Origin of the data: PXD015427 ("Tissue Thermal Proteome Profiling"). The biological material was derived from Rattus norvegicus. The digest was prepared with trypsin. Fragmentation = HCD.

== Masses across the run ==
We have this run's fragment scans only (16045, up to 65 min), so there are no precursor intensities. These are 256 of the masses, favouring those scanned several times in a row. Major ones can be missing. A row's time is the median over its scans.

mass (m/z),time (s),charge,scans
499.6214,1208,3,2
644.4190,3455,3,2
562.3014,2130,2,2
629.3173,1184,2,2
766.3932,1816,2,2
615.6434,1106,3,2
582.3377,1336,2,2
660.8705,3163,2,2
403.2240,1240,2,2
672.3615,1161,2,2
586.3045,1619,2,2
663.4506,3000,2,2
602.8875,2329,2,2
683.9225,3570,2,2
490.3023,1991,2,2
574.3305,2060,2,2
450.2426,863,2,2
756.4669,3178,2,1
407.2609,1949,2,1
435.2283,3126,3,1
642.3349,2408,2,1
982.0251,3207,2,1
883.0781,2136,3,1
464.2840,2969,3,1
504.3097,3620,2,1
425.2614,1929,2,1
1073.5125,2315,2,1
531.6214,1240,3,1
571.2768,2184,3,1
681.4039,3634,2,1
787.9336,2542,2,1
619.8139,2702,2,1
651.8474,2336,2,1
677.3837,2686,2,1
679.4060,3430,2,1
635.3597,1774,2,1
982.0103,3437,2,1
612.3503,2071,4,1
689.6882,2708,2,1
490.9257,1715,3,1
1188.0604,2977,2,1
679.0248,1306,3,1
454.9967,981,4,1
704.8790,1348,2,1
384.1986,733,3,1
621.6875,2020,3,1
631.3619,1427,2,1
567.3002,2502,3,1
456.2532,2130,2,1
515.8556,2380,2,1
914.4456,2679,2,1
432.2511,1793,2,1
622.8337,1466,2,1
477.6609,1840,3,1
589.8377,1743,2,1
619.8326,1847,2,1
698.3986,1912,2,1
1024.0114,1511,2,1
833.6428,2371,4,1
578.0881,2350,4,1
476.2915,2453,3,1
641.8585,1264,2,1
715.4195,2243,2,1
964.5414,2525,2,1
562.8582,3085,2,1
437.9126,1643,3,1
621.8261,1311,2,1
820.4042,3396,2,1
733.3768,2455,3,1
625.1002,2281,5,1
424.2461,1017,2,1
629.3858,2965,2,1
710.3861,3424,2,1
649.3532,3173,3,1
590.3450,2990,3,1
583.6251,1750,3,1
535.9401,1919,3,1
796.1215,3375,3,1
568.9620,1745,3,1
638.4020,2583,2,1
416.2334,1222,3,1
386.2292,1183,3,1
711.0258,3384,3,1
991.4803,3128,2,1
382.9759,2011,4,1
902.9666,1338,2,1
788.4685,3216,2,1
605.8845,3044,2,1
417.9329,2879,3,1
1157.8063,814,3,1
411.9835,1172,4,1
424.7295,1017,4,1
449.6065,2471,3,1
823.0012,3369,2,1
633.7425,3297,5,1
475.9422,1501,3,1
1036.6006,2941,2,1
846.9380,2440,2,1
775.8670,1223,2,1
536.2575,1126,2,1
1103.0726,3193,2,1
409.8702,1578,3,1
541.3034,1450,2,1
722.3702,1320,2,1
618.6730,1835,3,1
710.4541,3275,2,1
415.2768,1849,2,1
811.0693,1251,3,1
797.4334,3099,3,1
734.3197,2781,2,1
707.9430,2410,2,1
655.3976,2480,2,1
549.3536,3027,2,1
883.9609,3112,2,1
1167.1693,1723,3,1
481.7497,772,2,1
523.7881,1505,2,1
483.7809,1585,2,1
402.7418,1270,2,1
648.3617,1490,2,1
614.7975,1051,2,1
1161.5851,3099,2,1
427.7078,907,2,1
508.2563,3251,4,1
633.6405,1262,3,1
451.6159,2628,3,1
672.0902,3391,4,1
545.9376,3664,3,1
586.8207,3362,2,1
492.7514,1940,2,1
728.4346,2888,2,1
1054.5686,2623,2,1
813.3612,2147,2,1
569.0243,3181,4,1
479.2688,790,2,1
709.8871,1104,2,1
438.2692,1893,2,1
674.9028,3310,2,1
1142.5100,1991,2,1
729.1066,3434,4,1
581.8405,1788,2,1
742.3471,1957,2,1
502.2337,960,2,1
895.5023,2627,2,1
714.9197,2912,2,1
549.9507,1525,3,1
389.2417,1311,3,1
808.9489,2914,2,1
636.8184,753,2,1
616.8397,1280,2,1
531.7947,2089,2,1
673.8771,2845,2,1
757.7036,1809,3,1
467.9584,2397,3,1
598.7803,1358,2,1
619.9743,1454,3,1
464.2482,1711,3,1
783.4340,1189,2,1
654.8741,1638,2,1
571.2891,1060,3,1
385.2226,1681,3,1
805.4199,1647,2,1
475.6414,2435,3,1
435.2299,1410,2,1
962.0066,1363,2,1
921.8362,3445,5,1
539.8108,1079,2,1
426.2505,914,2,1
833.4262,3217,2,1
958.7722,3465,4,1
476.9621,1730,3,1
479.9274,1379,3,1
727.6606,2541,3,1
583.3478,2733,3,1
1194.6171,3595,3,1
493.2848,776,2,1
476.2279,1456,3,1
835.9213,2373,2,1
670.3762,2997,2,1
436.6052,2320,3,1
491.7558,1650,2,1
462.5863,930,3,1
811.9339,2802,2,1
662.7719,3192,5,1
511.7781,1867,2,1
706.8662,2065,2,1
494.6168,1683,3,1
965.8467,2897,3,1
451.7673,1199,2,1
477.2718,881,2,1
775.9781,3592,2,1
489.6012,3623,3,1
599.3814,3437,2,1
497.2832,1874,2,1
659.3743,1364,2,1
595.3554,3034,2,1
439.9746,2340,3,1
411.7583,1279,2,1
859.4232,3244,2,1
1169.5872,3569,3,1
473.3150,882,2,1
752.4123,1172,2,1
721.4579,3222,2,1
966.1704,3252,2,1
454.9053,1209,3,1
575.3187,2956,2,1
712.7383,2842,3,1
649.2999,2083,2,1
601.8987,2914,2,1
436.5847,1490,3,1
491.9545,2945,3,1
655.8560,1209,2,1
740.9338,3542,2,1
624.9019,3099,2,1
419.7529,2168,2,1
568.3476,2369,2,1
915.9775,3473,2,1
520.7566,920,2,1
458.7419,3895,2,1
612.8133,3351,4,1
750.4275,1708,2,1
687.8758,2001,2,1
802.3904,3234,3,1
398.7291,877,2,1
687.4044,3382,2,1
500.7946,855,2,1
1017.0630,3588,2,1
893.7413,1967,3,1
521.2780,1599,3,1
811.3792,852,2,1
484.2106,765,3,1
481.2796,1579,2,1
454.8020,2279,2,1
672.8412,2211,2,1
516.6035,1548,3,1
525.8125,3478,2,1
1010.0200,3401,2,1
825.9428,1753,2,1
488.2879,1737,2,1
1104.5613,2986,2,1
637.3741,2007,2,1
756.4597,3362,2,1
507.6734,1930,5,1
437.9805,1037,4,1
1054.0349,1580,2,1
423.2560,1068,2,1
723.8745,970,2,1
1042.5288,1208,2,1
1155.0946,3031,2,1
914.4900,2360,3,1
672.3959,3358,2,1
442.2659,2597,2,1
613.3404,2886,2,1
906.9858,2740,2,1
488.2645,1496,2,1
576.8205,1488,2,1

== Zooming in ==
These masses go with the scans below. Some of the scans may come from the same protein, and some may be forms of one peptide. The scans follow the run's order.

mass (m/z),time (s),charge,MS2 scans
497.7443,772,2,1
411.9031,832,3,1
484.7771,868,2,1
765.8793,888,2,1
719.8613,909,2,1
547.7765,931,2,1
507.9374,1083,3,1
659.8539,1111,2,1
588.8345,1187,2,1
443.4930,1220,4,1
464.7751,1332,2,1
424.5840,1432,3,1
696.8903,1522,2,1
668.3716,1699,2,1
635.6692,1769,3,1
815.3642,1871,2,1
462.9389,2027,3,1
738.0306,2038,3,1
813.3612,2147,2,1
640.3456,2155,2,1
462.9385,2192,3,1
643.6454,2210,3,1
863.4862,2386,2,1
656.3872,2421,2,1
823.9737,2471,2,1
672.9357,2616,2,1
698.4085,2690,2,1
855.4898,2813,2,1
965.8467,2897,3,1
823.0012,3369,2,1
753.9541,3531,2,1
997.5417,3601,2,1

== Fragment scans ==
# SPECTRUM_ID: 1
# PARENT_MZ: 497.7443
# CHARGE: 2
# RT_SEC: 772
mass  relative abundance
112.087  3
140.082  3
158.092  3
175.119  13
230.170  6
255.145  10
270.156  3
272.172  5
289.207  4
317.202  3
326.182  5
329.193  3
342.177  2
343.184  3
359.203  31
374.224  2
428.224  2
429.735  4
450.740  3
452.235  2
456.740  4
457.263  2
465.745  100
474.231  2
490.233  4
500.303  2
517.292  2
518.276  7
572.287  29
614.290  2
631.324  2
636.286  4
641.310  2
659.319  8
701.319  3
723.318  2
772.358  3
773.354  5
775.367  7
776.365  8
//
Peak labels: 175.119 is y1 +R; 272.172 is y2 +P; 359.203 is y3 +S; 474.231 is y4 +D; 317.202 is b1 +(tmt)-S; 374.224 is b2 +G; 636.286 is b4 +M(ox)D; 723.318 is b5 +S; 158.092 is y1-NH3; 255.145 is y2-NH3; 342.177 is y3-NH3; 614.290 is y6-CH4SO; 457.263 is b3-CH4SO; 572.287 is b4-CH4SO; 659.319 is b5-CH4SO; 289.207 is a1; 465.745 is prec-CH4SO 2+; 112.087 is immonium R-NH3; 230.170 is cleaved tag
ID: (tmt)-SGM(ox)DSPR
Match probability: 99%

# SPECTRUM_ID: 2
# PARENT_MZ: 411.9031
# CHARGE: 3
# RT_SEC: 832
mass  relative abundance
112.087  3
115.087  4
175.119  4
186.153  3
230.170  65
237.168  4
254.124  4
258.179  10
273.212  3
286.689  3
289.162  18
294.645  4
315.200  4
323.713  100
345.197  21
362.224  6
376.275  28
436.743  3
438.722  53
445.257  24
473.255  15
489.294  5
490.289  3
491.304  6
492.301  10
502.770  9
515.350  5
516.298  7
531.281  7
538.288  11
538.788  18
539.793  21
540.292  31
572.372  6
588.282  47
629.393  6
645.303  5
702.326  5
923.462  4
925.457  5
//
Peak labels: 376.275 is y1 +K(tmt); 323.713 is y4 2+ +GGR; 445.257 is y6 2+ +QD; 345.197 is b1 +(tmt)-D; 473.255 is b2 +Q; 588.282 is b3 +D; 645.303 is b4 +G; 702.326 is b5 +G; 515.350 is y2-NH3; 258.179 is y2-NH3 2+; 572.372 is y3-NH3; 286.689 is y3-NH3 2+; 629.393 is y4-NH3; 315.200 is y4-NH3 2+; 436.743 is y6-NH3 2+; 112.087 is immonium R-NH3; 230.170 is cleaved tag
ID: (tmt)-DQDGGRK(tmt)
Match probability: 99%

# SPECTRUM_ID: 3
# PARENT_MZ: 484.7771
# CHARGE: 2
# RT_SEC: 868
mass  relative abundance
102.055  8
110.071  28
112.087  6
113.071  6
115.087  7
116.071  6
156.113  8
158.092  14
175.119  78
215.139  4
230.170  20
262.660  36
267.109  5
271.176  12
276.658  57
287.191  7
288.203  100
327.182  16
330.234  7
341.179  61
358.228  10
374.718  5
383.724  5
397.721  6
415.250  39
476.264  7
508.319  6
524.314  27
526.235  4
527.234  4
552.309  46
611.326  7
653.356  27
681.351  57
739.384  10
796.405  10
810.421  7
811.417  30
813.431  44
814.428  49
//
Peak labels: 175.119 is y1 +R; 288.203 is y2 +I; 611.326 is y5 +GHE; 287.191 is b1 +(tmt)-G; 358.228 is b2 +A; 415.250 is b3 +G; 552.309 is b4 +H; 276.658 is b4 2+; 681.351 is b5 +E; 341.179 is b5 2+; 397.721 is b6 2+ +I; 158.092 is y1-NH3; 271.176 is y2-NH3; 330.234 is a2; 524.314 is a4; 653.356 is a5; 476.264 is prec-NH3 2+; 267.109 is int HE; 102.055 is immonium E; 110.071 is immonium H; 112.087 is immonium R-NH3; 230.170 is cleaved tag
ID: (tmt)-GAGHEIR
Match probability: 99%

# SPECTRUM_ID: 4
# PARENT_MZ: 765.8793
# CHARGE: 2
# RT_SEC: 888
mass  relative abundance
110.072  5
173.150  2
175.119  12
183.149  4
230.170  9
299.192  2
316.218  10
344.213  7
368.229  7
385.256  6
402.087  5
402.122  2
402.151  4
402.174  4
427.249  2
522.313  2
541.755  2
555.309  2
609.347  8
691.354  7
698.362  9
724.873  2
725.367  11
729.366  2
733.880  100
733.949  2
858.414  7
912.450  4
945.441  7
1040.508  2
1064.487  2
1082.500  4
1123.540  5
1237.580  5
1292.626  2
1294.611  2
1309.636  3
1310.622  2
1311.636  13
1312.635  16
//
Peak labels: 175.119 is y1 +R; 385.256 is y3 +PL; 522.313 is y4 +H; 609.347 is y5 +S; 912.450 is y8 +SSE; 1040.508 is y9 +Q; 344.213 is b1 +(tmt)-N; 368.229 is y3-NH3; 1123.540 is y10-CH4SO; 427.249 is b2-CH4SO; 555.309 is b3-CH4SO; 858.414 is b6-CH4SO; 945.441 is b7-CH4SO; 1082.500 is b8-CH4SO; 316.218 is a1; 733.880 is prec-CH4SO 2+; 110.072 is immonium H; 230.170 is cleaved tag
ID: (tmt)-NM(ox)QSSESHPLR
Match probability: 99%

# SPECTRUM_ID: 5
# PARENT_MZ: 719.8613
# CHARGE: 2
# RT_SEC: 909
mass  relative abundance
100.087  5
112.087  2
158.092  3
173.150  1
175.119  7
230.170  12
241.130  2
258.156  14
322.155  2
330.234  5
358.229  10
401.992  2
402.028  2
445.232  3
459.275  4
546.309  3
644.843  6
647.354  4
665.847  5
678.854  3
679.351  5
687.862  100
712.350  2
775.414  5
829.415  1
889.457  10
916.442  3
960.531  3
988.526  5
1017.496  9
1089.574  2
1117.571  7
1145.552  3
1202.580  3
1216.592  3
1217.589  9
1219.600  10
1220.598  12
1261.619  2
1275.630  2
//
Peak labels: 175.119 is y1 +R; 322.155 is y2 +M(ox); 358.229 is b1 +(tmt)-Q; 459.275 is b2 +T; 546.309 is b3 +S; 647.354 is b4 +T; 775.414 is b5 +Q; 889.457 is b6 +N; 988.526 is b7 +V; 1117.571 is b8 +E; 158.092 is y1-NH3; 258.156 is y2-CH4SO; 829.415 is y7-CH4SO; 916.442 is y8-CH4SO; 1017.496 is y9-CH4SO; 330.234 is a1; 960.531 is a7; 1089.574 is a8; 687.862 is prec-CH4SO 2+; 112.087 is immonium R-NH3; 230.170 is cleaved tag
ID: (tmt)-QTSTQNVEM(ox)R
Match probability: 99%

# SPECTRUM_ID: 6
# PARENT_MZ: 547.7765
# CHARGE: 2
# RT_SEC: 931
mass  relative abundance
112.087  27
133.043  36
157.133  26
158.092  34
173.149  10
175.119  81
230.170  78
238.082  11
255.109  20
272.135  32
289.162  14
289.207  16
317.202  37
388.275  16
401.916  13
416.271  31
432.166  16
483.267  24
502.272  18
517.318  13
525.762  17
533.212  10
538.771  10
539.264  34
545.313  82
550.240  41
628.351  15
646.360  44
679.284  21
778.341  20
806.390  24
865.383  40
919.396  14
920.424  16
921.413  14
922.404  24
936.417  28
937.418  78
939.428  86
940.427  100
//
Peak labels: 175.119 is y1 +R; 289.162 is y2 +N; 550.240 is y4 +TC(cam); 679.284 is y5 +E; 317.202 is b1 +(tmt)-S; 416.271 is b2 +V; 545.313 is b3 +E; 646.360 is b4 +T; 806.390 is b5 +C(cam); 158.092 is y1-NH3; 272.135 is y2-NH3; 432.166 is y3-NH3; 533.212 is y4-NH3; 628.351 is b4-H2O; 289.207 is a1; 388.275 is a2; 517.318 is a3; 538.771 is prec-H2O 2+; 539.264 is prec-NH3 2+; 112.087 is immonium R-NH3; 133.043 is immonium C(cam); 230.170 is cleaved tag
ID: (tmt)-SVETC(cam)NR
Match probability: 99%

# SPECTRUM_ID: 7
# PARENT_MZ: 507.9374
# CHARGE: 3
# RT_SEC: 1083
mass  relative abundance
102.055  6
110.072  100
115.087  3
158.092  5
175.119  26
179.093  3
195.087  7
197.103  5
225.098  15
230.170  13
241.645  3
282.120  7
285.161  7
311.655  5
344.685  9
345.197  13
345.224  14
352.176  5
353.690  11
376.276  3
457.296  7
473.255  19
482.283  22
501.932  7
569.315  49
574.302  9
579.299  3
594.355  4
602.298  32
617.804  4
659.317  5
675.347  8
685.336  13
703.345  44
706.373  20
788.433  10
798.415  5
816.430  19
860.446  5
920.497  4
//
Peak labels: 175.119 is y1 +R; 345.224 is y3 +GI; 482.283 is y4 +H; 241.645 is y4 2+; 569.315 is y5 +S; 285.161 is y5 2+; 706.373 is y6 +H; 353.690 is y6 2+; 920.497 is y8 +TL; 345.197 is b1 +(tmt)-D; 473.255 is b2 +Q; 602.298 is b3 +E; 703.345 is b4 +T; 816.430 is b5 +L; 617.804 is b9 2+; 158.092 is y1-NH3; 344.685 is y6-H2O 2+; 685.336 is b4-H2O; 798.415 is b5-H2O; 574.302 is a3; 675.347 is a4; 788.433 is a5; 501.932 is prec-H2O 3+; 195.087 is int HG; 197.103 is int HS-CO; 225.098 is int HS; 282.120 is int SHG; 102.055 is immonium E; 110.072 is immonium H; 230.170 is cleaved tag
ID: (tmt)-DQETLHSHGIR
Match probability: 99%

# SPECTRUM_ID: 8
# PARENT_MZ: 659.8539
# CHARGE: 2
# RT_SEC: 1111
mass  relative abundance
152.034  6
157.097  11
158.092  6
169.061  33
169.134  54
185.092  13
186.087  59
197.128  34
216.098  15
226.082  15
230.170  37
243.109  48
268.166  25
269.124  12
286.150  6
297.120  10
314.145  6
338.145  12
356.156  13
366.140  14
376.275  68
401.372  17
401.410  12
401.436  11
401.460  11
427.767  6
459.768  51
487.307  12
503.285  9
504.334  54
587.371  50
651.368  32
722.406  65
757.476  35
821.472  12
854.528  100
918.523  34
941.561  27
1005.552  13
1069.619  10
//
Peak labels: 376.275 is y1 +K(tmt); 504.334 is y2 +Q; 651.368 is y3 +M(ox); 722.406 is y4 +A; 821.472 is y5 +V; 918.523 is y6 +P; 459.768 is y6 2+; 1005.552 is y7 +S; 503.285 is y7 2+; 186.087 is b2 +GQ; 243.109 is b3 +G; 314.145 is b4 +A; 487.307 is y2-NH3; 587.371 is y3-CH4SO; 757.476 is y5-CH4SO; 854.528 is y6-CH4SO; 427.767 is y6-CH4SO 2+; 941.561 is y7-CH4SO; 1069.619 is y9-CH4SO; 169.061 is b2-NH3; 226.082 is b3-NH3; 297.120 is b4-NH3; 158.092 is a2; 286.150 is a4; 157.097 is int SP-CO; 169.134 is int PV-CO; 185.092 is int SP; 197.128 is int PV; 216.098 is int GAS; 268.166 is int PVA; 230.170 is cleaved tag
ID: GQGASPVAM(ox)QK(tmt)
Match probability: 99%

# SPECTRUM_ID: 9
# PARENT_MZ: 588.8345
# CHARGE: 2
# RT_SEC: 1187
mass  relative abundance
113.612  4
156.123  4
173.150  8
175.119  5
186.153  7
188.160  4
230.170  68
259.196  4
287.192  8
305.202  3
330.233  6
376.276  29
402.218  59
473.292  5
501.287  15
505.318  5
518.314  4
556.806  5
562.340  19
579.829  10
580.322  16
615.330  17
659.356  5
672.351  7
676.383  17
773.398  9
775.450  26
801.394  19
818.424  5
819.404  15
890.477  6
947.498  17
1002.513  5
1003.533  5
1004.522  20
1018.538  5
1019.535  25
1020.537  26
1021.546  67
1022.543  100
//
Peak labels: 376.276 is y1 +K(tmt); 505.318 is y2 +E; 562.340 is y3 +G; 676.383 is y4 +N; 775.450 is y5 +V; 890.477 is y6 +D; 287.192 is b1 +(tmt)-G; 402.218 is b2 +D; 501.287 is b3 +V; 615.330 is b4 +N; 672.351 is b5 +G; 801.394 is b6 +E; 659.356 is y4-NH3; 259.196 is a1; 473.292 is a3; 773.398 is a6; 579.829 is prec-H2O 2+; 580.322 is prec-NH3 2+; 230.170 is cleaved tag
ID: (tmt)-GDVNGEK(tmt)
Match probability: 99%

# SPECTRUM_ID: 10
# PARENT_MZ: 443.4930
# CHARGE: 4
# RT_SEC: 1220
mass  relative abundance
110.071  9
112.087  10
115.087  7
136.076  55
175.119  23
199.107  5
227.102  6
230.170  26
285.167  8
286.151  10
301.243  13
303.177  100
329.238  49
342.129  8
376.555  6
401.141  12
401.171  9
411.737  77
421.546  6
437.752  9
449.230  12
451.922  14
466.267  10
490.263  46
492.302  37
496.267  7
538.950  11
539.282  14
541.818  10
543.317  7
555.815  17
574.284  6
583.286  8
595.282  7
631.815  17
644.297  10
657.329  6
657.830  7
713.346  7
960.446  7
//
Peak labels: 175.119 is y1 +R; 303.177 is y2 +Q; 644.297 is y5 +PED; 449.230 is y7 2+ +PR; 329.238 is b1 +(tmt)-V; 492.302 is b2 +Y; 437.752 is b5 2+ +PER; 376.555 is b7 3+ +PR; 451.922 is b9 3+ +PE; 490.263 is b10 3+ +D; 285.167 is y2-H2O; 286.151 is y2-NH3; 583.286 is y9-NH3 2+; 631.815 is y10-NH3 2+; 713.346 is y11-NH3 2+; 555.815 is b7-NH3 2+; 301.243 is a1; 199.107 is int PE-CO; 227.102 is int PE; 342.129 is int PED; 595.282 is int PRPED; 112.087 is immonium R-NH3; 136.076 is immonium Y; 230.170 is cleaved tag
ID: (tmt)-VYPERPRPEDQR
Match probability: 99%

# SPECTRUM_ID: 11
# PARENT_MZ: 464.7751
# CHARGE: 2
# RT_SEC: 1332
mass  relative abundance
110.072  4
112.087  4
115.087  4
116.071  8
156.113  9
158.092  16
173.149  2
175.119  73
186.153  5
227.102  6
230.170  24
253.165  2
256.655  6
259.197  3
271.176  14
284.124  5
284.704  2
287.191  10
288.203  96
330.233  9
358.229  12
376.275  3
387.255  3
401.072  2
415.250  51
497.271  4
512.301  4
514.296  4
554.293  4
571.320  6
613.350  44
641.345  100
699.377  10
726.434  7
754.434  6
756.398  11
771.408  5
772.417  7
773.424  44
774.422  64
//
Peak labels: 175.119 is y1 +R; 288.203 is y2 +I; 514.296 is y4 +PE; 571.320 is y5 +G; 287.191 is b1 +(tmt)-G; 358.229 is b2 +A; 415.250 is b3 +G; 512.301 is b4 +P; 641.345 is b5 +E; 754.434 is b6 +I; 158.092 is y1-NH3; 271.176 is y2-NH3; 497.271 is y4-NH3; 554.293 is y5-NH3; 259.197 is a1; 330.233 is a2; 387.255 is a3; 613.350 is a5; 726.434 is a6; 227.102 is int PE; 284.124 is int GPE; 112.087 is immonium R-NH3; 230.170 is cleaved tag
ID: (tmt)-GAGPEIR
Match probability: 98%

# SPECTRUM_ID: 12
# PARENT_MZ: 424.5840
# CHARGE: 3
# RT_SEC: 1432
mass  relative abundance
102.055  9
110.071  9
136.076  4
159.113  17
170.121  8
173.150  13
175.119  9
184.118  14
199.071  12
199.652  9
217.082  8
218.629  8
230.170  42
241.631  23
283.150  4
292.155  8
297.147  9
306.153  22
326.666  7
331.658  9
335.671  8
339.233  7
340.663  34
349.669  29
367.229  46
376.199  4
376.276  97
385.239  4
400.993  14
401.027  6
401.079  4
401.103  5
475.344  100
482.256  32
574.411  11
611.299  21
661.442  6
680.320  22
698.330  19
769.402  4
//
Peak labels: 376.276 is y1 +K(tmt); 475.344 is y2 +V; 574.411 is y3 +V; 661.442 is y4 +S; 367.229 is b1 +(tmt)-H; 184.118 is b1 2+; 482.256 is b2 +N(deam); 241.631 is b2 2+; 611.299 is b3 +E; 306.153 is b3 2+; 698.330 is b4 +S; 349.669 is b4 2+; 297.147 is b3-H2O 2+; 680.320 is b4-H2O; 340.663 is b4-H2O 2+; 339.233 is a1; 199.071 is int ES-H2O; 217.082 is int ES; 102.055 is immonium E; 110.071 is immonium H; 230.170 is cleaved tag
ID: (tmt)-HN(deam)ESVVK(tmt)
Match probability: 99%

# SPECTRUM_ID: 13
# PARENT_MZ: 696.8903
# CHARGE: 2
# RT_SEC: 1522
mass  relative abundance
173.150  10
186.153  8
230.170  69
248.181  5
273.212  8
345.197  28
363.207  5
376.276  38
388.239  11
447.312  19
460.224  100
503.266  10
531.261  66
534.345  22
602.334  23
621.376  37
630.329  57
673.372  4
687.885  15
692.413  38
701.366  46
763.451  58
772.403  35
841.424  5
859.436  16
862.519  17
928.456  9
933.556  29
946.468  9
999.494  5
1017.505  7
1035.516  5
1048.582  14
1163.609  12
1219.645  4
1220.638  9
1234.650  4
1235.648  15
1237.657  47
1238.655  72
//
Peak labels: 376.276 is y1 +K(tmt); 447.312 is y2 +A; 534.345 is y3 +S; 621.376 is y4 +S; 692.413 is y5 +A; 763.451 is y6 +A; 862.519 is y7 +V; 933.556 is y8 +A; 1048.582 is y9 +D; 345.197 is b1 +(tmt)-D; 460.224 is b2 +D; 531.261 is b3 +A; 630.329 is b4 +V; 701.366 is b5 +A; 772.403 is b6 +A; 859.436 is b7 +S; 946.468 is b8 +S; 1017.505 is b9 +A; 841.424 is b7-H2O; 928.456 is b8-H2O; 999.494 is b9-H2O; 503.266 is a3; 602.334 is a4; 673.372 is a5; 687.885 is prec-H2O 2+; 230.170 is cleaved tag
ID: (tmt)-DDAVAASSAK(tmt)
Match probability: 99%

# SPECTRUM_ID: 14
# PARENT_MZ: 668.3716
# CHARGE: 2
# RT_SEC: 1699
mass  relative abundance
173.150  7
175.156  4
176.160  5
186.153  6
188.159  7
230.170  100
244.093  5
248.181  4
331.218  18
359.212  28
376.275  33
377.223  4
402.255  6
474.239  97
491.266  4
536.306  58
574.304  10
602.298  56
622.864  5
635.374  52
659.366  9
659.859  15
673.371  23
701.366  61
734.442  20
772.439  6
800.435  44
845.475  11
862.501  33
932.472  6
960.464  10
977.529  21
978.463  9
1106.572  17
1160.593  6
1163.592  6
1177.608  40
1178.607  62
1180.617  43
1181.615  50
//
Peak labels: 376.275 is y1 +K(tmt); 536.306 is y2 +C(cam); 635.374 is y3 +V; 734.442 is y4 +V; 862.501 is y5 +Q; 977.529 is y6 +D; 359.212 is b1 +(tmt)-E; 474.239 is b2 +D; 602.298 is b3 +Q; 701.366 is b4 +V; 800.435 is b5 +V; 960.464 is b6 +C(cam); 845.475 is y5-NH3; 331.218 is a1; 574.304 is a3; 673.371 is a4; 772.439 is a5; 932.472 is a6; 659.366 is prec-H2O 2+; 659.859 is prec-NH3 2+; 244.093 is int DQ; 230.170 is cleaved tag
ID: (tmt)-EDQVVC(cam)K(tmt)
Match probability: 99%

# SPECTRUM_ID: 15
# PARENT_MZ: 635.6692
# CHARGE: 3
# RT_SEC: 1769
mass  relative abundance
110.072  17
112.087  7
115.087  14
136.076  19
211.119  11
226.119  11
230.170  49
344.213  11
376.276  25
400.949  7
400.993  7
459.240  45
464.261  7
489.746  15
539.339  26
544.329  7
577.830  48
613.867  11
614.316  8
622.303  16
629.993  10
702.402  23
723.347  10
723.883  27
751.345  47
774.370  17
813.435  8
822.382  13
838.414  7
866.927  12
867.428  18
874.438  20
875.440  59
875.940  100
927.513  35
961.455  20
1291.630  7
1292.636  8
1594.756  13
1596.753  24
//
Peak labels: 376.276 is y1 +K(tmt); 539.339 is y2 +Y; 702.402 is y3 +Y; 927.513 is y5 +PQ; 464.261 is y5 2+; 577.830 is y7 2+ +AR; 723.883 is y9 2+ +YE; 344.213 is b1 +(tmt)-N; 459.240 is b2 +D; 622.303 is b3 +Y; 751.345 is b4 +E; 822.382 is b5 +A; 489.746 is b6 2+ +R; 813.435 is y4-NH3; 961.455 is b6-NH3; 723.347 is a4; 629.993 is prec-NH3 3+; 226.119 is int PQ; 112.087 is immonium R-NH3; 136.076 is immonium Y; 230.170 is cleaved tag
ID: (tmt)-NDYEARPQYYK(tmt)
Match probability: 99%

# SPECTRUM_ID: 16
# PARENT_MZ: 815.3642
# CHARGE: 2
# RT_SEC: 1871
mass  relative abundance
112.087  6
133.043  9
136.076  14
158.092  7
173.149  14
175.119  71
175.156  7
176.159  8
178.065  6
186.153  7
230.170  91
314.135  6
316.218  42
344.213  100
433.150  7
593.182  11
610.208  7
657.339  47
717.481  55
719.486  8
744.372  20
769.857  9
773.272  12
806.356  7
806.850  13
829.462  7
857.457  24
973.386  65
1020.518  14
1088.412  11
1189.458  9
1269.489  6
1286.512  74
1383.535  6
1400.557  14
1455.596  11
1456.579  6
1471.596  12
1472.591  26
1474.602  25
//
Peak labels: 175.119 is y1 +R; 610.208 is y4 +C(cam)C(cam)D; 773.272 is y5 +Y; 973.386 is y7 +SL; 1088.412 is y8 +D; 1189.458 is y9 +T; 1286.512 is y10 +P; 344.213 is b1 +(tmt)-N; 657.339 is b4 +PTD; 744.372 is b5 +S; 857.457 is b6 +L; 1020.518 is b7 +Y; 1455.596 is b10 +C(cam)C(cam)D; 158.092 is y1-NH3; 433.150 is y3-NH3; 593.182 is y4-NH3; 1269.489 is y10-NH3; 316.218 is a1; 829.462 is a6; 806.356 is prec-H2O 2+; 806.850 is prec-NH3 2+; 314.135 is int PTD; 112.087 is immonium R-NH3; 133.043 is immonium C(cam); 136.076 is immonium Y; 230.170 is cleaved tag
ID: (tmt)-NPTDSLYC(cam)C(cam)DR
Match probability: 99%

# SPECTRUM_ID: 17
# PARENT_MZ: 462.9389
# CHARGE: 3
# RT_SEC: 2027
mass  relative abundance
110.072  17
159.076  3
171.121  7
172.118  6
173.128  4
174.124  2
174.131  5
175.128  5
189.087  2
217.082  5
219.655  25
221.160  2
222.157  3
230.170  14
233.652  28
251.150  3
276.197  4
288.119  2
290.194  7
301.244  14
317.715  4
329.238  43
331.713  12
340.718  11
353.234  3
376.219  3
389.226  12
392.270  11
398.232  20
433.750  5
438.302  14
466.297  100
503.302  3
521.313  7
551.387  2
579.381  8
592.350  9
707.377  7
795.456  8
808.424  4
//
Peak labels: none
ID: unknown

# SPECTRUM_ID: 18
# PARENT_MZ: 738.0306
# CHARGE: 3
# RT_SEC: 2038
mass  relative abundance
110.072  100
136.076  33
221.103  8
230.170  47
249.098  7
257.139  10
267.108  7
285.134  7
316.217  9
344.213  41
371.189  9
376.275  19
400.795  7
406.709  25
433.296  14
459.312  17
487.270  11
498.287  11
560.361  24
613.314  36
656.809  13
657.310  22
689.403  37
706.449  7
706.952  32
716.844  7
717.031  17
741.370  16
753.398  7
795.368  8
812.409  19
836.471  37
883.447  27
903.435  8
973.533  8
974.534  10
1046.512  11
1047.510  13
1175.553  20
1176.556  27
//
Peak labels: 376.275 is y1 +K(tmt); 753.398 is y4 +ETM(ox); 344.213 is b1 +(tmt)-N; 498.287 is b3 +PG; 613.314 is b4 +N(deam); 741.370 is b5 +Q; 812.409 is b6 +A; 883.447 is b7 +A; 1046.512 is b8 +Y; 1175.553 is b9 +E; 656.809 is b10 2+ +H; 459.312 is y2-CH4SO; 560.361 is y3-CH4SO; 689.403 is y4-CH4SO; 836.471 is y5-CH4SO; 973.533 is y6-CH4SO; 316.217 is a1; 249.098 is int EH-H2O; 257.139 is int HF-CO; 267.108 is int EH; 285.134 is int HF; 110.072 is immonium H; 136.076 is immonium Y; 230.170 is cleaved tag; 974.534 is y6-CH4SO isotope; 1047.510 is b8 isotope; 1176.556 is b9 isotope
ID: (tmt)-NPGN(deam)QAAYEHFETM(ox)K(tmt)
Match probability: 99%

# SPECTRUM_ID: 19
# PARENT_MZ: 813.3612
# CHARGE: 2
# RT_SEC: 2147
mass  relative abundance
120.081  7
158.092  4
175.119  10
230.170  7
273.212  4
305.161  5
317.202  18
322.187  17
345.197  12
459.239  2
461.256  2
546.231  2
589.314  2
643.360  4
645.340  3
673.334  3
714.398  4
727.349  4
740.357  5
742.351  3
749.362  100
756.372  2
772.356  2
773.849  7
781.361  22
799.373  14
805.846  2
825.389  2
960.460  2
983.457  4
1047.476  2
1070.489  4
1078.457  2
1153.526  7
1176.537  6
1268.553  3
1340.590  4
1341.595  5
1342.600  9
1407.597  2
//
Peak labels: 175.119 is y1 +R; 322.187 is y2 +F; 742.351 is y6; 345.197 is b1 +(tmt)-D; 158.092 is y1-NH3; 305.161 is y2-NH3; 825.389 is y7-CH4SO; 983.457 is y9-CH4SO; 1070.489 is y10-CH4SO; 673.334 is b5-CH4SO; 317.202 is a1; 781.361 is prec-CH4SO 2+; 120.081 is immonium F; 230.170 is cleaved tag
ID: (tmt)-DM(ox)SGTM(ox)GFSEFR
Match probability: 90%

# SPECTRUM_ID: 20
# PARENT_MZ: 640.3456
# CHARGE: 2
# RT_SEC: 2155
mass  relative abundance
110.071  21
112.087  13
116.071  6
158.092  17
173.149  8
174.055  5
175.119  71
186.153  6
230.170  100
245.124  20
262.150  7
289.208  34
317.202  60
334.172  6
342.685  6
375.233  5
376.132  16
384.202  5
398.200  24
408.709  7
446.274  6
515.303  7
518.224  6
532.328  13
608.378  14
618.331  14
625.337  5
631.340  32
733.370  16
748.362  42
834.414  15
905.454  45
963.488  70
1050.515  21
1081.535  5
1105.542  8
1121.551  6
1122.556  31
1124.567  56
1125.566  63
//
Peak labels: 175.119 is y1 +R; 262.150 is y2 +S; 375.233 is y3 +L; 446.274 is y4 +A; 963.488 is y8; 317.202 is b1 +(tmt)-S; 515.303 is b3 +PT; 733.370 is b4 +W(diox); 834.414 is b5 +T; 905.454 is b6 +A; 158.092 is y1-NH3; 245.124 is y2-NH3; 748.362 is y6-NH3; 289.208 is a1; 631.340 is prec-H2O 2+; 518.224 is int PTW(diox)T; 112.087 is immonium R-NH3; 230.170 is cleaved tag
ID: (tmt)-SPTW(diox)TALSR
Match probability: 90%

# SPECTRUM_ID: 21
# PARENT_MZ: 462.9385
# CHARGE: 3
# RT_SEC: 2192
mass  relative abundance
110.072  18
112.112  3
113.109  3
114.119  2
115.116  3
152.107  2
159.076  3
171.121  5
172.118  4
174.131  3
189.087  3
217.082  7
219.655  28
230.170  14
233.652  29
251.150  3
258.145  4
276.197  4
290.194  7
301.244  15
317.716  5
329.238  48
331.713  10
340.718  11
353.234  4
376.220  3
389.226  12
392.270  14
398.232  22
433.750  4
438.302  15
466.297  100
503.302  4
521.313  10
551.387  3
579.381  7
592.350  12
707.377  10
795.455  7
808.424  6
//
Peak labels: none
ID: no confident match

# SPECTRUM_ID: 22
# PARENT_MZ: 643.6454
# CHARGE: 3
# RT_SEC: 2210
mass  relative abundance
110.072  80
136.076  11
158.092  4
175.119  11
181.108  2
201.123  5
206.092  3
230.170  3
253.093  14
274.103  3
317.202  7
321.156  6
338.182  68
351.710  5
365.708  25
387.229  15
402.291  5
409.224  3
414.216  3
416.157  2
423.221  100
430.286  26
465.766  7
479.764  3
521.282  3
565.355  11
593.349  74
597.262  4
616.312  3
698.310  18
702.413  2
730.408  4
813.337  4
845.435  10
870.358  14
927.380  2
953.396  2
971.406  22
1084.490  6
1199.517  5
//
Peak labels: 175.119 is y1 +R; 338.182 is y2 +Y; 597.262 is y5 +SGD; 698.310 is y6 +T; 813.337 is y7 +D; 870.358 is y8 +G; 971.406 is y9 +T; 1084.490 is y10 +I; 1199.517 is y11 +D; 317.202 is b1 +(tmt)-S; 430.286 is b2 +L; 593.349 is b3 +Y; 730.408 is b4 +H; 365.708 is b4 2+; 845.435 is b5 +D; 423.221 is b5 2+; 479.764 is b6 2+ +I; 616.312 is b9 2+ +TGD; 158.092 is y1-NH3; 321.156 is y2-NH3; 953.396 is y9-H2O; 414.216 is b5-H2O 2+; 521.282 is b7-H2O 2+; 402.291 is a2; 565.355 is a3; 702.413 is a4; 253.093 is int HD; 274.103 is int TGD; 416.157 is int YHD; 110.072 is immonium H; 136.076 is immonium Y; 230.170 is cleaved tag
ID: (tmt)-SLYHDITGDTSGDYR
Match probability: 99%

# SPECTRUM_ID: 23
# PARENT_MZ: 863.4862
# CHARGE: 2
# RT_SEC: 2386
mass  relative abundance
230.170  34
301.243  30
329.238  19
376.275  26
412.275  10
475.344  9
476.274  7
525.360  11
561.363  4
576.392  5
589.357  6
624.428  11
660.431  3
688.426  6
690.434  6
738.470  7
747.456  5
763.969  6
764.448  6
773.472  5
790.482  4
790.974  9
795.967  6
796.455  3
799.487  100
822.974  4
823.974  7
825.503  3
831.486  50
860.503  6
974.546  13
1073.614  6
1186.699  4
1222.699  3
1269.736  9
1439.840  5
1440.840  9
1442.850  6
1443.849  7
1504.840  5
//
Peak labels: 376.275 is y1 +K(tmt); 475.344 is y2 +V; 576.392 is y3 +T; 690.434 is y4 +N; 329.238 is b1 +(tmt)-V; 476.274 is b2 +M(ox); 589.357 is b3 +L; 688.426 is b4 +V; 773.472 is y5-CH4SO; 860.503 is y6-CH4SO; 974.546 is y7-CH4SO; 1073.614 is y8-CH4SO; 1186.699 is y9-CH4SO; 412.275 is b2-CH4SO; 525.360 is b3-CH4SO; 624.428 is b4-CH4SO; 738.470 is b5-CH4SO; 825.503 is b6-CH4SO; 301.243 is a1; 561.363 is a3; 660.431 is a4; 831.486 is prec-CH4SO 2+; 230.170 is cleaved tag
ID: (tmt)-VM(ox)LVNSM(ox)NTVK(tmt)
Match probability: 99%

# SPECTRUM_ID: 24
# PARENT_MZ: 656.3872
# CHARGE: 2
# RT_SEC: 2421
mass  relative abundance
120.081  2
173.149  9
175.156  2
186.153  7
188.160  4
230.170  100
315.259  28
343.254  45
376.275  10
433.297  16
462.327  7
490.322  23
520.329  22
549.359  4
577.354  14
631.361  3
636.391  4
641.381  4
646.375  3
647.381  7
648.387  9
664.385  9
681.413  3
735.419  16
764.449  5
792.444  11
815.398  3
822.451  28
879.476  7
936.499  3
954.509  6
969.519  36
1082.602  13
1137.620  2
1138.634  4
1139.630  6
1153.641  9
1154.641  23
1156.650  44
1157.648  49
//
Peak labels: 376.275 is y1 +K(tmt); 433.297 is y2 +G; 520.329 is y3 +S; 648.387 is y4 +Q; 735.419 is y5 +S; 822.451 is y6 +S; 969.519 is y7 +F; 343.254 is b1 +(tmt)-L; 490.322 is b2 +F; 577.354 is b3 +S; 664.385 is b4 +S; 792.444 is b5 +Q; 879.476 is b6 +S; 936.499 is b7 +G; 631.361 is y4-NH3; 646.375 is b4-H2O; 315.259 is a1; 462.327 is a2; 549.359 is a3; 636.391 is a4; 764.449 is a5; 647.381 is prec-H2O 2+; 120.081 is immonium F; 230.170 is cleaved tag
ID: (tmt)-LFSSQSGK(tmt)
Match probability: 99%

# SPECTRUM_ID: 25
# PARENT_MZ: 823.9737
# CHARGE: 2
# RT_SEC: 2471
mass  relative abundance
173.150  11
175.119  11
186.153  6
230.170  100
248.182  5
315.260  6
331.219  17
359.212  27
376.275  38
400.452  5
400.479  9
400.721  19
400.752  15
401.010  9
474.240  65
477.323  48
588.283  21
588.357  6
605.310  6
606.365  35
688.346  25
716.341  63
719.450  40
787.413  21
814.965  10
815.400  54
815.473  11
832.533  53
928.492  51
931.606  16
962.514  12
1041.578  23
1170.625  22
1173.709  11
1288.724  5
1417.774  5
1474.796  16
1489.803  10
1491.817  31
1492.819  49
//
Peak labels: 376.275 is y1 +K(tmt); 477.323 is y2 +T; 606.365 is y3 +E; 719.450 is y4 +L; 832.533 is y5 +L; 931.606 is y6 +V; 1173.709 is y8 +NQ; 1288.724 is y9 +D; 359.212 is b1 +(tmt)-E; 474.240 is b2 +D; 588.283 is b3 +N; 716.341 is b4 +Q; 928.492 is b6 +VL; 1041.578 is b7 +L; 1170.625 is b8 +E; 588.357 is y3-H2O; 331.219 is a1; 688.346 is a4; 814.965 is prec-H2O 2+; 230.170 is cleaved tag; 815.473 is prec-H2O 2+ isotope
ID: (tmt)-EDNQVLLETK(tmt)
Match probability: 99%

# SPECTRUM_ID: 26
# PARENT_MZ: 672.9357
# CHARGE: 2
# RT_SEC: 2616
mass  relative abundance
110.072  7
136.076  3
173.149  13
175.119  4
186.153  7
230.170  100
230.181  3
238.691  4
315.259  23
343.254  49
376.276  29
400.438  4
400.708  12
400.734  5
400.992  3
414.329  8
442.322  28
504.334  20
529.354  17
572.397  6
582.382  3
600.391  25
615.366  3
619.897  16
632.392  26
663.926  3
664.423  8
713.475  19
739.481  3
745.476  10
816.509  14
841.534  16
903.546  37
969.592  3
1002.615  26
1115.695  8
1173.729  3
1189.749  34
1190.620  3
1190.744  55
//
Peak labels: 376.276 is y1 +K(tmt); 504.334 is y2 +Q; 632.392 is y3 +Q; 745.476 is y4 +I; 816.509 is y5 +A; 903.546 is y6 +S; 1002.615 is y7 +V; 343.254 is b1 +(tmt)-L; 442.322 is b2 +V; 529.354 is b3 +S; 600.391 is b4 +A; 713.475 is b5 +I; 841.534 is b6 +Q; 969.592 is b7 +Q; 615.366 is y3-NH3; 582.382 is b4-H2O; 315.259 is a1; 414.329 is a2; 572.397 is a4; 663.926 is prec-H2O 2+; 664.423 is prec-NH3 2+; 230.170 is cleaved tag
ID: (tmt)-LVSAIQQK(tmt)
Match probability: 99%

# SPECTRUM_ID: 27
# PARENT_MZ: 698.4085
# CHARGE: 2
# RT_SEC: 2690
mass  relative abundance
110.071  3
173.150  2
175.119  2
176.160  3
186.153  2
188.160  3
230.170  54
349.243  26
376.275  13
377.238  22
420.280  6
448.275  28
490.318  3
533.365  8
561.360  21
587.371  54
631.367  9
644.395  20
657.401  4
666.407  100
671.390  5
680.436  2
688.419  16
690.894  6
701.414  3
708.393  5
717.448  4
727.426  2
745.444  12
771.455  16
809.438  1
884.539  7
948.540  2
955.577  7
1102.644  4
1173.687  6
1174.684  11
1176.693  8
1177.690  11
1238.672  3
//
Peak labels: 376.275 is y1 +K(tmt); 490.318 is y2 +N; 587.371 is y3 +P; 688.419 is y4 +T; 948.540 is y6 +LM(ox); 377.238 is b1 +(tmt)-F; 448.275 is b2 +A; 561.360 is b3 +L; 708.393 is b4 +M(ox); 809.438 is b5 +T; 671.390 is y4-NH3; 771.455 is y5-CH4SO; 884.539 is y6-CH4SO; 955.577 is y7-CH4SO; 644.395 is b4-CH4SO; 745.444 is b5-CH4SO; 349.243 is a1; 420.280 is a2; 533.365 is a3; 666.407 is prec-CH4SO 2+; 230.170 is cleaved tag
ID: (tmt)-FALM(ox)TPNK(tmt)
Match probability: 99%

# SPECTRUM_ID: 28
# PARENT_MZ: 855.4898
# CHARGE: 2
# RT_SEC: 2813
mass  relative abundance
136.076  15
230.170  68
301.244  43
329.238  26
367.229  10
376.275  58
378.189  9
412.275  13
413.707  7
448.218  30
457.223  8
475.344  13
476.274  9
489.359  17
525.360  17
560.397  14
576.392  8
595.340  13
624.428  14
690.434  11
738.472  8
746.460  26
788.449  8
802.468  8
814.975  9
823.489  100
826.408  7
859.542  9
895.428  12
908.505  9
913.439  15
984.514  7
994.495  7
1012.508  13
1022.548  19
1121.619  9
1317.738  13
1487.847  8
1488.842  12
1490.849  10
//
Compared with scan 23, the neutral mass is about 15.99 Da lighter. Shared peaks include that scan's b1, b2, y1, y2, y3 and y4.
Peak labels: 376.275 is y1 +K(tmt); 475.344 is y2 +V; 576.392 is y3 +T; 690.434 is y4 +N; 908.505 is y6 +SM; 1022.548 is y7 +N; 1121.619 is y8 +V; 329.238 is b1 +(tmt)-V; 476.274 is b2 +M(ox); 802.468 is b5 +LVN; 1317.738 is y10-CH4SO; 412.275 is b2-CH4SO; 525.360 is b3-CH4SO; 624.428 is b4-CH4SO; 738.472 is b5-CH4SO; 301.244 is a1; 823.489 is prec-CH4SO 2+; 230.170 is cleaved tag
ID: (tmt)-VM(ox)LVNSMNTVK(tmt)
Match probability: 99%

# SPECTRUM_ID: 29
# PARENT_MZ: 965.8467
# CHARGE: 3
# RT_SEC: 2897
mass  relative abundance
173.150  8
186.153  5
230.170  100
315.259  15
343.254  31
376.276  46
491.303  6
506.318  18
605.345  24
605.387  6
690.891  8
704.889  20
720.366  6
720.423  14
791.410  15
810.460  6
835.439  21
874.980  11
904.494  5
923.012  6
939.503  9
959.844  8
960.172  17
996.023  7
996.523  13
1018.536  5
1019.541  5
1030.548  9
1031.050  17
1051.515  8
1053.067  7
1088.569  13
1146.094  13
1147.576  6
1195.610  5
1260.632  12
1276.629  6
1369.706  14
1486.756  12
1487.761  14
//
Peak labels: 376.276 is y1 +K(tmt); 491.303 is y2 +D; 605.345 is y3 +N; 720.366 is y4 +D; 791.410 is y5 +A; 904.494 is y6 +L; 1018.536 is y7 +N; 1147.576 is y8 +E; 1276.629 is y9 +E; 1486.756 is y11 +PL; 1030.548 is y14 2+ +SEK(tmt); 343.254 is b1 +(tmt)-L; 506.318 is b2 +Y; 605.387 is b3 +V; 835.439 is b5 +DD; 1051.515 is b7 +SE; 704.889 is b8 2+ +K(tmt); 996.023 is b13 2+; 315.259 is a1; 959.844 is prec-NH3 3+; 230.170 is cleaved tag; 960.172 is prec-NH3 3+ isotope; 996.523 is b13 2+ isotope; 1019.541 is y7 isotope; 1031.050 is y14 2+ isotope; 1487.761 is y11 isotope
ID: (tmt)-LYVDDSEK(tmt)PLEENLADNDK(tmt) at M+1
Match probability: 99%

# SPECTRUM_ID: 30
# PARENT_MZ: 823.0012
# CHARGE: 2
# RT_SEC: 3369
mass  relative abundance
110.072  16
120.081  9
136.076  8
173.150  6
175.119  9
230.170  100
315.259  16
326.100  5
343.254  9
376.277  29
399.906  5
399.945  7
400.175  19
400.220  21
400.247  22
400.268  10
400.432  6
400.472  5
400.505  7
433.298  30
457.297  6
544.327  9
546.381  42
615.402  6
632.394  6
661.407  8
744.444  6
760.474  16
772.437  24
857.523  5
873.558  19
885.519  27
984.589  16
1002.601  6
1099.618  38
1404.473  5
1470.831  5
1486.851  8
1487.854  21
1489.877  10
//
Peak labels: 376.277 is y1 +K(tmt); 433.298 is y2 +G; 546.381 is y3 +I; 661.407 is y4 +D; 760.474 is y5 +V; 873.558 is y6 +L; 1002.601 is y7 +E; 343.254 is b1 +(tmt)-L; 457.297 is b3 +GG; 544.327 is b4 +S; 772.437 is b6 +VE; 885.519 is b7 +L; 984.589 is b8 +V; 1099.618 is b9 +D; 315.259 is a1; 744.444 is a6; 857.523 is a7; 230.170 is cleaved tag
ID: (tmt)-LGGSVELVDIGK(tmt)
Match probability: 99%

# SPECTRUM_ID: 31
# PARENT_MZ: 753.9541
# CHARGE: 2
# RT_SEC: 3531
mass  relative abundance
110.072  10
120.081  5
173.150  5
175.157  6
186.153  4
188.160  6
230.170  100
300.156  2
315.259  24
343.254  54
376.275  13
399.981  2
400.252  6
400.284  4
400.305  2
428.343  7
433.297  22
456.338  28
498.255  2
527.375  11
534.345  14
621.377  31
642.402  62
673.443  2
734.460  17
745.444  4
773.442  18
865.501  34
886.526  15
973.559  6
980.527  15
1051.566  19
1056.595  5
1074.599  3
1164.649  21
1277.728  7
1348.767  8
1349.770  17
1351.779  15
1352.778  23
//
Peak labels: 376.275 is y1 +K(tmt); 433.297 is y2 +G; 534.345 is y3 +T; 621.377 is y4 +S; 734.460 is y5 +L; 865.501 is y6 +M; 980.527 is y7 +D; 1051.566 is y8 +A; 1164.649 is y9 +L; 343.254 is b1 +(tmt)-L; 456.338 is b2 +L; 527.375 is b3 +A; 642.402 is b4 +D; 773.442 is b5 +M; 886.526 is b6 +L; 973.559 is b7 +S; 1074.599 is b8 +T; 1056.595 is b8-H2O; 315.259 is a1; 428.343 is a2; 745.444 is prec-NH3 2+; 300.156 is int LAD; 230.170 is cleaved tag
ID: (tmt)-LLADMLSTGK(tmt)
Match probability: 99%

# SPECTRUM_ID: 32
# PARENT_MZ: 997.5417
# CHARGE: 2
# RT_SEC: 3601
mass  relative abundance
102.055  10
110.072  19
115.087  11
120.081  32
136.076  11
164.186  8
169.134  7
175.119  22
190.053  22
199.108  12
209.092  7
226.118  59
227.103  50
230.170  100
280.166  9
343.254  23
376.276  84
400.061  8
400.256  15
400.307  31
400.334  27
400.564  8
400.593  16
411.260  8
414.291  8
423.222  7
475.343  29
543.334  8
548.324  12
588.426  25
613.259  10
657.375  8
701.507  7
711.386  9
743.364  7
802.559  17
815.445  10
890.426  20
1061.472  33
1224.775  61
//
Peak labels: 376.276 is y1 +K(tmt); 475.343 is y2 +V; 588.426 is y3 +L; 701.507 is y4 +L; 802.559 is y5 +T; 1224.775 is y9; 190.053 is b1 +(ac)-M(ox); 411.260 is int PVTL; 423.222 is int PEPV; 102.055 is immonium E; 230.170 is cleaved tag
ID: (ac)-M(ox)EPEPQPEPVTLLVK(tmt)
Match probability: 99%

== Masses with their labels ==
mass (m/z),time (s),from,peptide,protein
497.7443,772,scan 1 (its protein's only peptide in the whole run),(tmt)-SGM(ox)DSPR,Wipf1 (rests on one peptide)
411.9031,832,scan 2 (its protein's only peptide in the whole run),(tmt)-DQDGGRK(tmt),Rps19 (rests on one peptide)
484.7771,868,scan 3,(tmt)-GAGHEIR,Cyrib
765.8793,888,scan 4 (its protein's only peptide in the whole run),(tmt)-NM(ox)QSSESHPLR,Ptprj (rests on one peptide)
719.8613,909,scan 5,(tmt)-QTSTQNVEM(ox)R,Kank1
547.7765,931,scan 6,(tmt)-SVETC(cam)NR,Kank1
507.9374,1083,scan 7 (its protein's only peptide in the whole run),(tmt)-DQETLHSHGIR,Rbck1 (rests on one peptide)
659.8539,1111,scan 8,GQGASPVAM(ox)QK(tmt),Vcl
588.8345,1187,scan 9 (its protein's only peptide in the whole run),(tmt)-GDVNGEK(tmt),Gpx3 (or a close relative) (rests on one peptide)
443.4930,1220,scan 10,(tmt)-VYPERPRPEDQR,Herpud1
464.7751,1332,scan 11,(tmt)-GAGPEIR,a variant or close relative of Cyrib
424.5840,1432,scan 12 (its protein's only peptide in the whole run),(tmt)-HN(deam)ESVVK(tmt),Psmd14 (rests on one peptide)
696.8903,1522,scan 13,(tmt)-DDAVAASSAK(tmt),Diaph1
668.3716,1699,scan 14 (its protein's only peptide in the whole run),(tmt)-EDQVVC(cam)K(tmt),Cd5l (rests on one peptide)
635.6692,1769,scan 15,(tmt)-NDYEARPQYYK(tmt),Diaph1
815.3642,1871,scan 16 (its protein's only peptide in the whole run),(tmt)-NPTDSLYC(cam)C(cam)DR,Reck (rests on one peptide)
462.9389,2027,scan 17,not assigned,-
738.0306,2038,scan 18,(tmt)-NPGN(deam)QAAYEHFETM(ox)K(tmt),Vcl
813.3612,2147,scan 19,(tmt)-DM(ox)SGTM(ox)GFSEFR,Sri
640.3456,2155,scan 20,(tmt)-SPTW(diox)TALSR,Atp1a2
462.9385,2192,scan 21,not assigned,-
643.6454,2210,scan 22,(tmt)-SLYHDITGDTSGDYR,Anxa11
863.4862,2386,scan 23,(tmt)-VM(ox)LVNSM(ox)NTVK(tmt),Vcl
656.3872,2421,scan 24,(tmt)-LFSSQSGK(tmt),Ranbp2
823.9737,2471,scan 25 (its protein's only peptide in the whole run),(tmt)-EDNQVLLETK(tmt),Ccdc88a (rests on one peptide)
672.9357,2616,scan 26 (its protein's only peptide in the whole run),(tmt)-LVSAIQQK(tmt),Apaf1 (rests on one peptide)
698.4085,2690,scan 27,(tmt)-FALM(ox)TPNK(tmt),Ranbp2
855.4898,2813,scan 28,(tmt)-VM(ox)LVNSMNTVK(tmt),Vcl
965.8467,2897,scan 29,(tmt)-LYVDDSEK(tmt)PLEENLADNDK(tmt) at M+1,Ranbp2
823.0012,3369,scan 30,(tmt)-LGGSVELVDIGK(tmt),Cndp2
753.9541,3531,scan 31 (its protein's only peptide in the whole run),(tmt)-LLADMLSTGK(tmt),Ces1c (rests on one peptide)
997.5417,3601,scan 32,(ac)-M(ox)EPEPQPEPVTLLVK(tmt),Herpud1

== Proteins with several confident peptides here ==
- Scans 3 and 11: 2 peptides of Fam49b protein (Cyrib, B2GUZ9) or of its close relatives.
- Scans 5 and 6: 2 peptides of KN motif and ankyrin repeat domains 1 (Kank1, A0A8I6GML0). These scans cover residues 619-625 and 740-749 of its 1389 residues.
- Scans 8, 18, 23 and 28: 3 peptides of Vinculin (Vcl, P85972). These scans cover residues 189-199, 342-352 and 685-699 of its 1066 residues.
- Scans 10 and 32: 2 peptides of Homocysteine inducible ER protein with ubiquitin like domain 1 (Herpud1, A0A8I6B3C5). These scans cover residues 99-113 and 142-153 of its 489 residues.
- Scans 13 and 15: 2 peptides of Protein diaphanous homolog 1 (Diaph1, F1M775). These scans cover residues 422-432 and 1233-1242 of its 1265 residues.
- Scans 24, 27 and 29: 3 peptides of E3 SUMO-protein ligase RanBP2 (Ranbp2, A0A8I5YC36). These scans cover residues 1403-1410, 1854-1861 and 2586-2604 of its 3114 residues.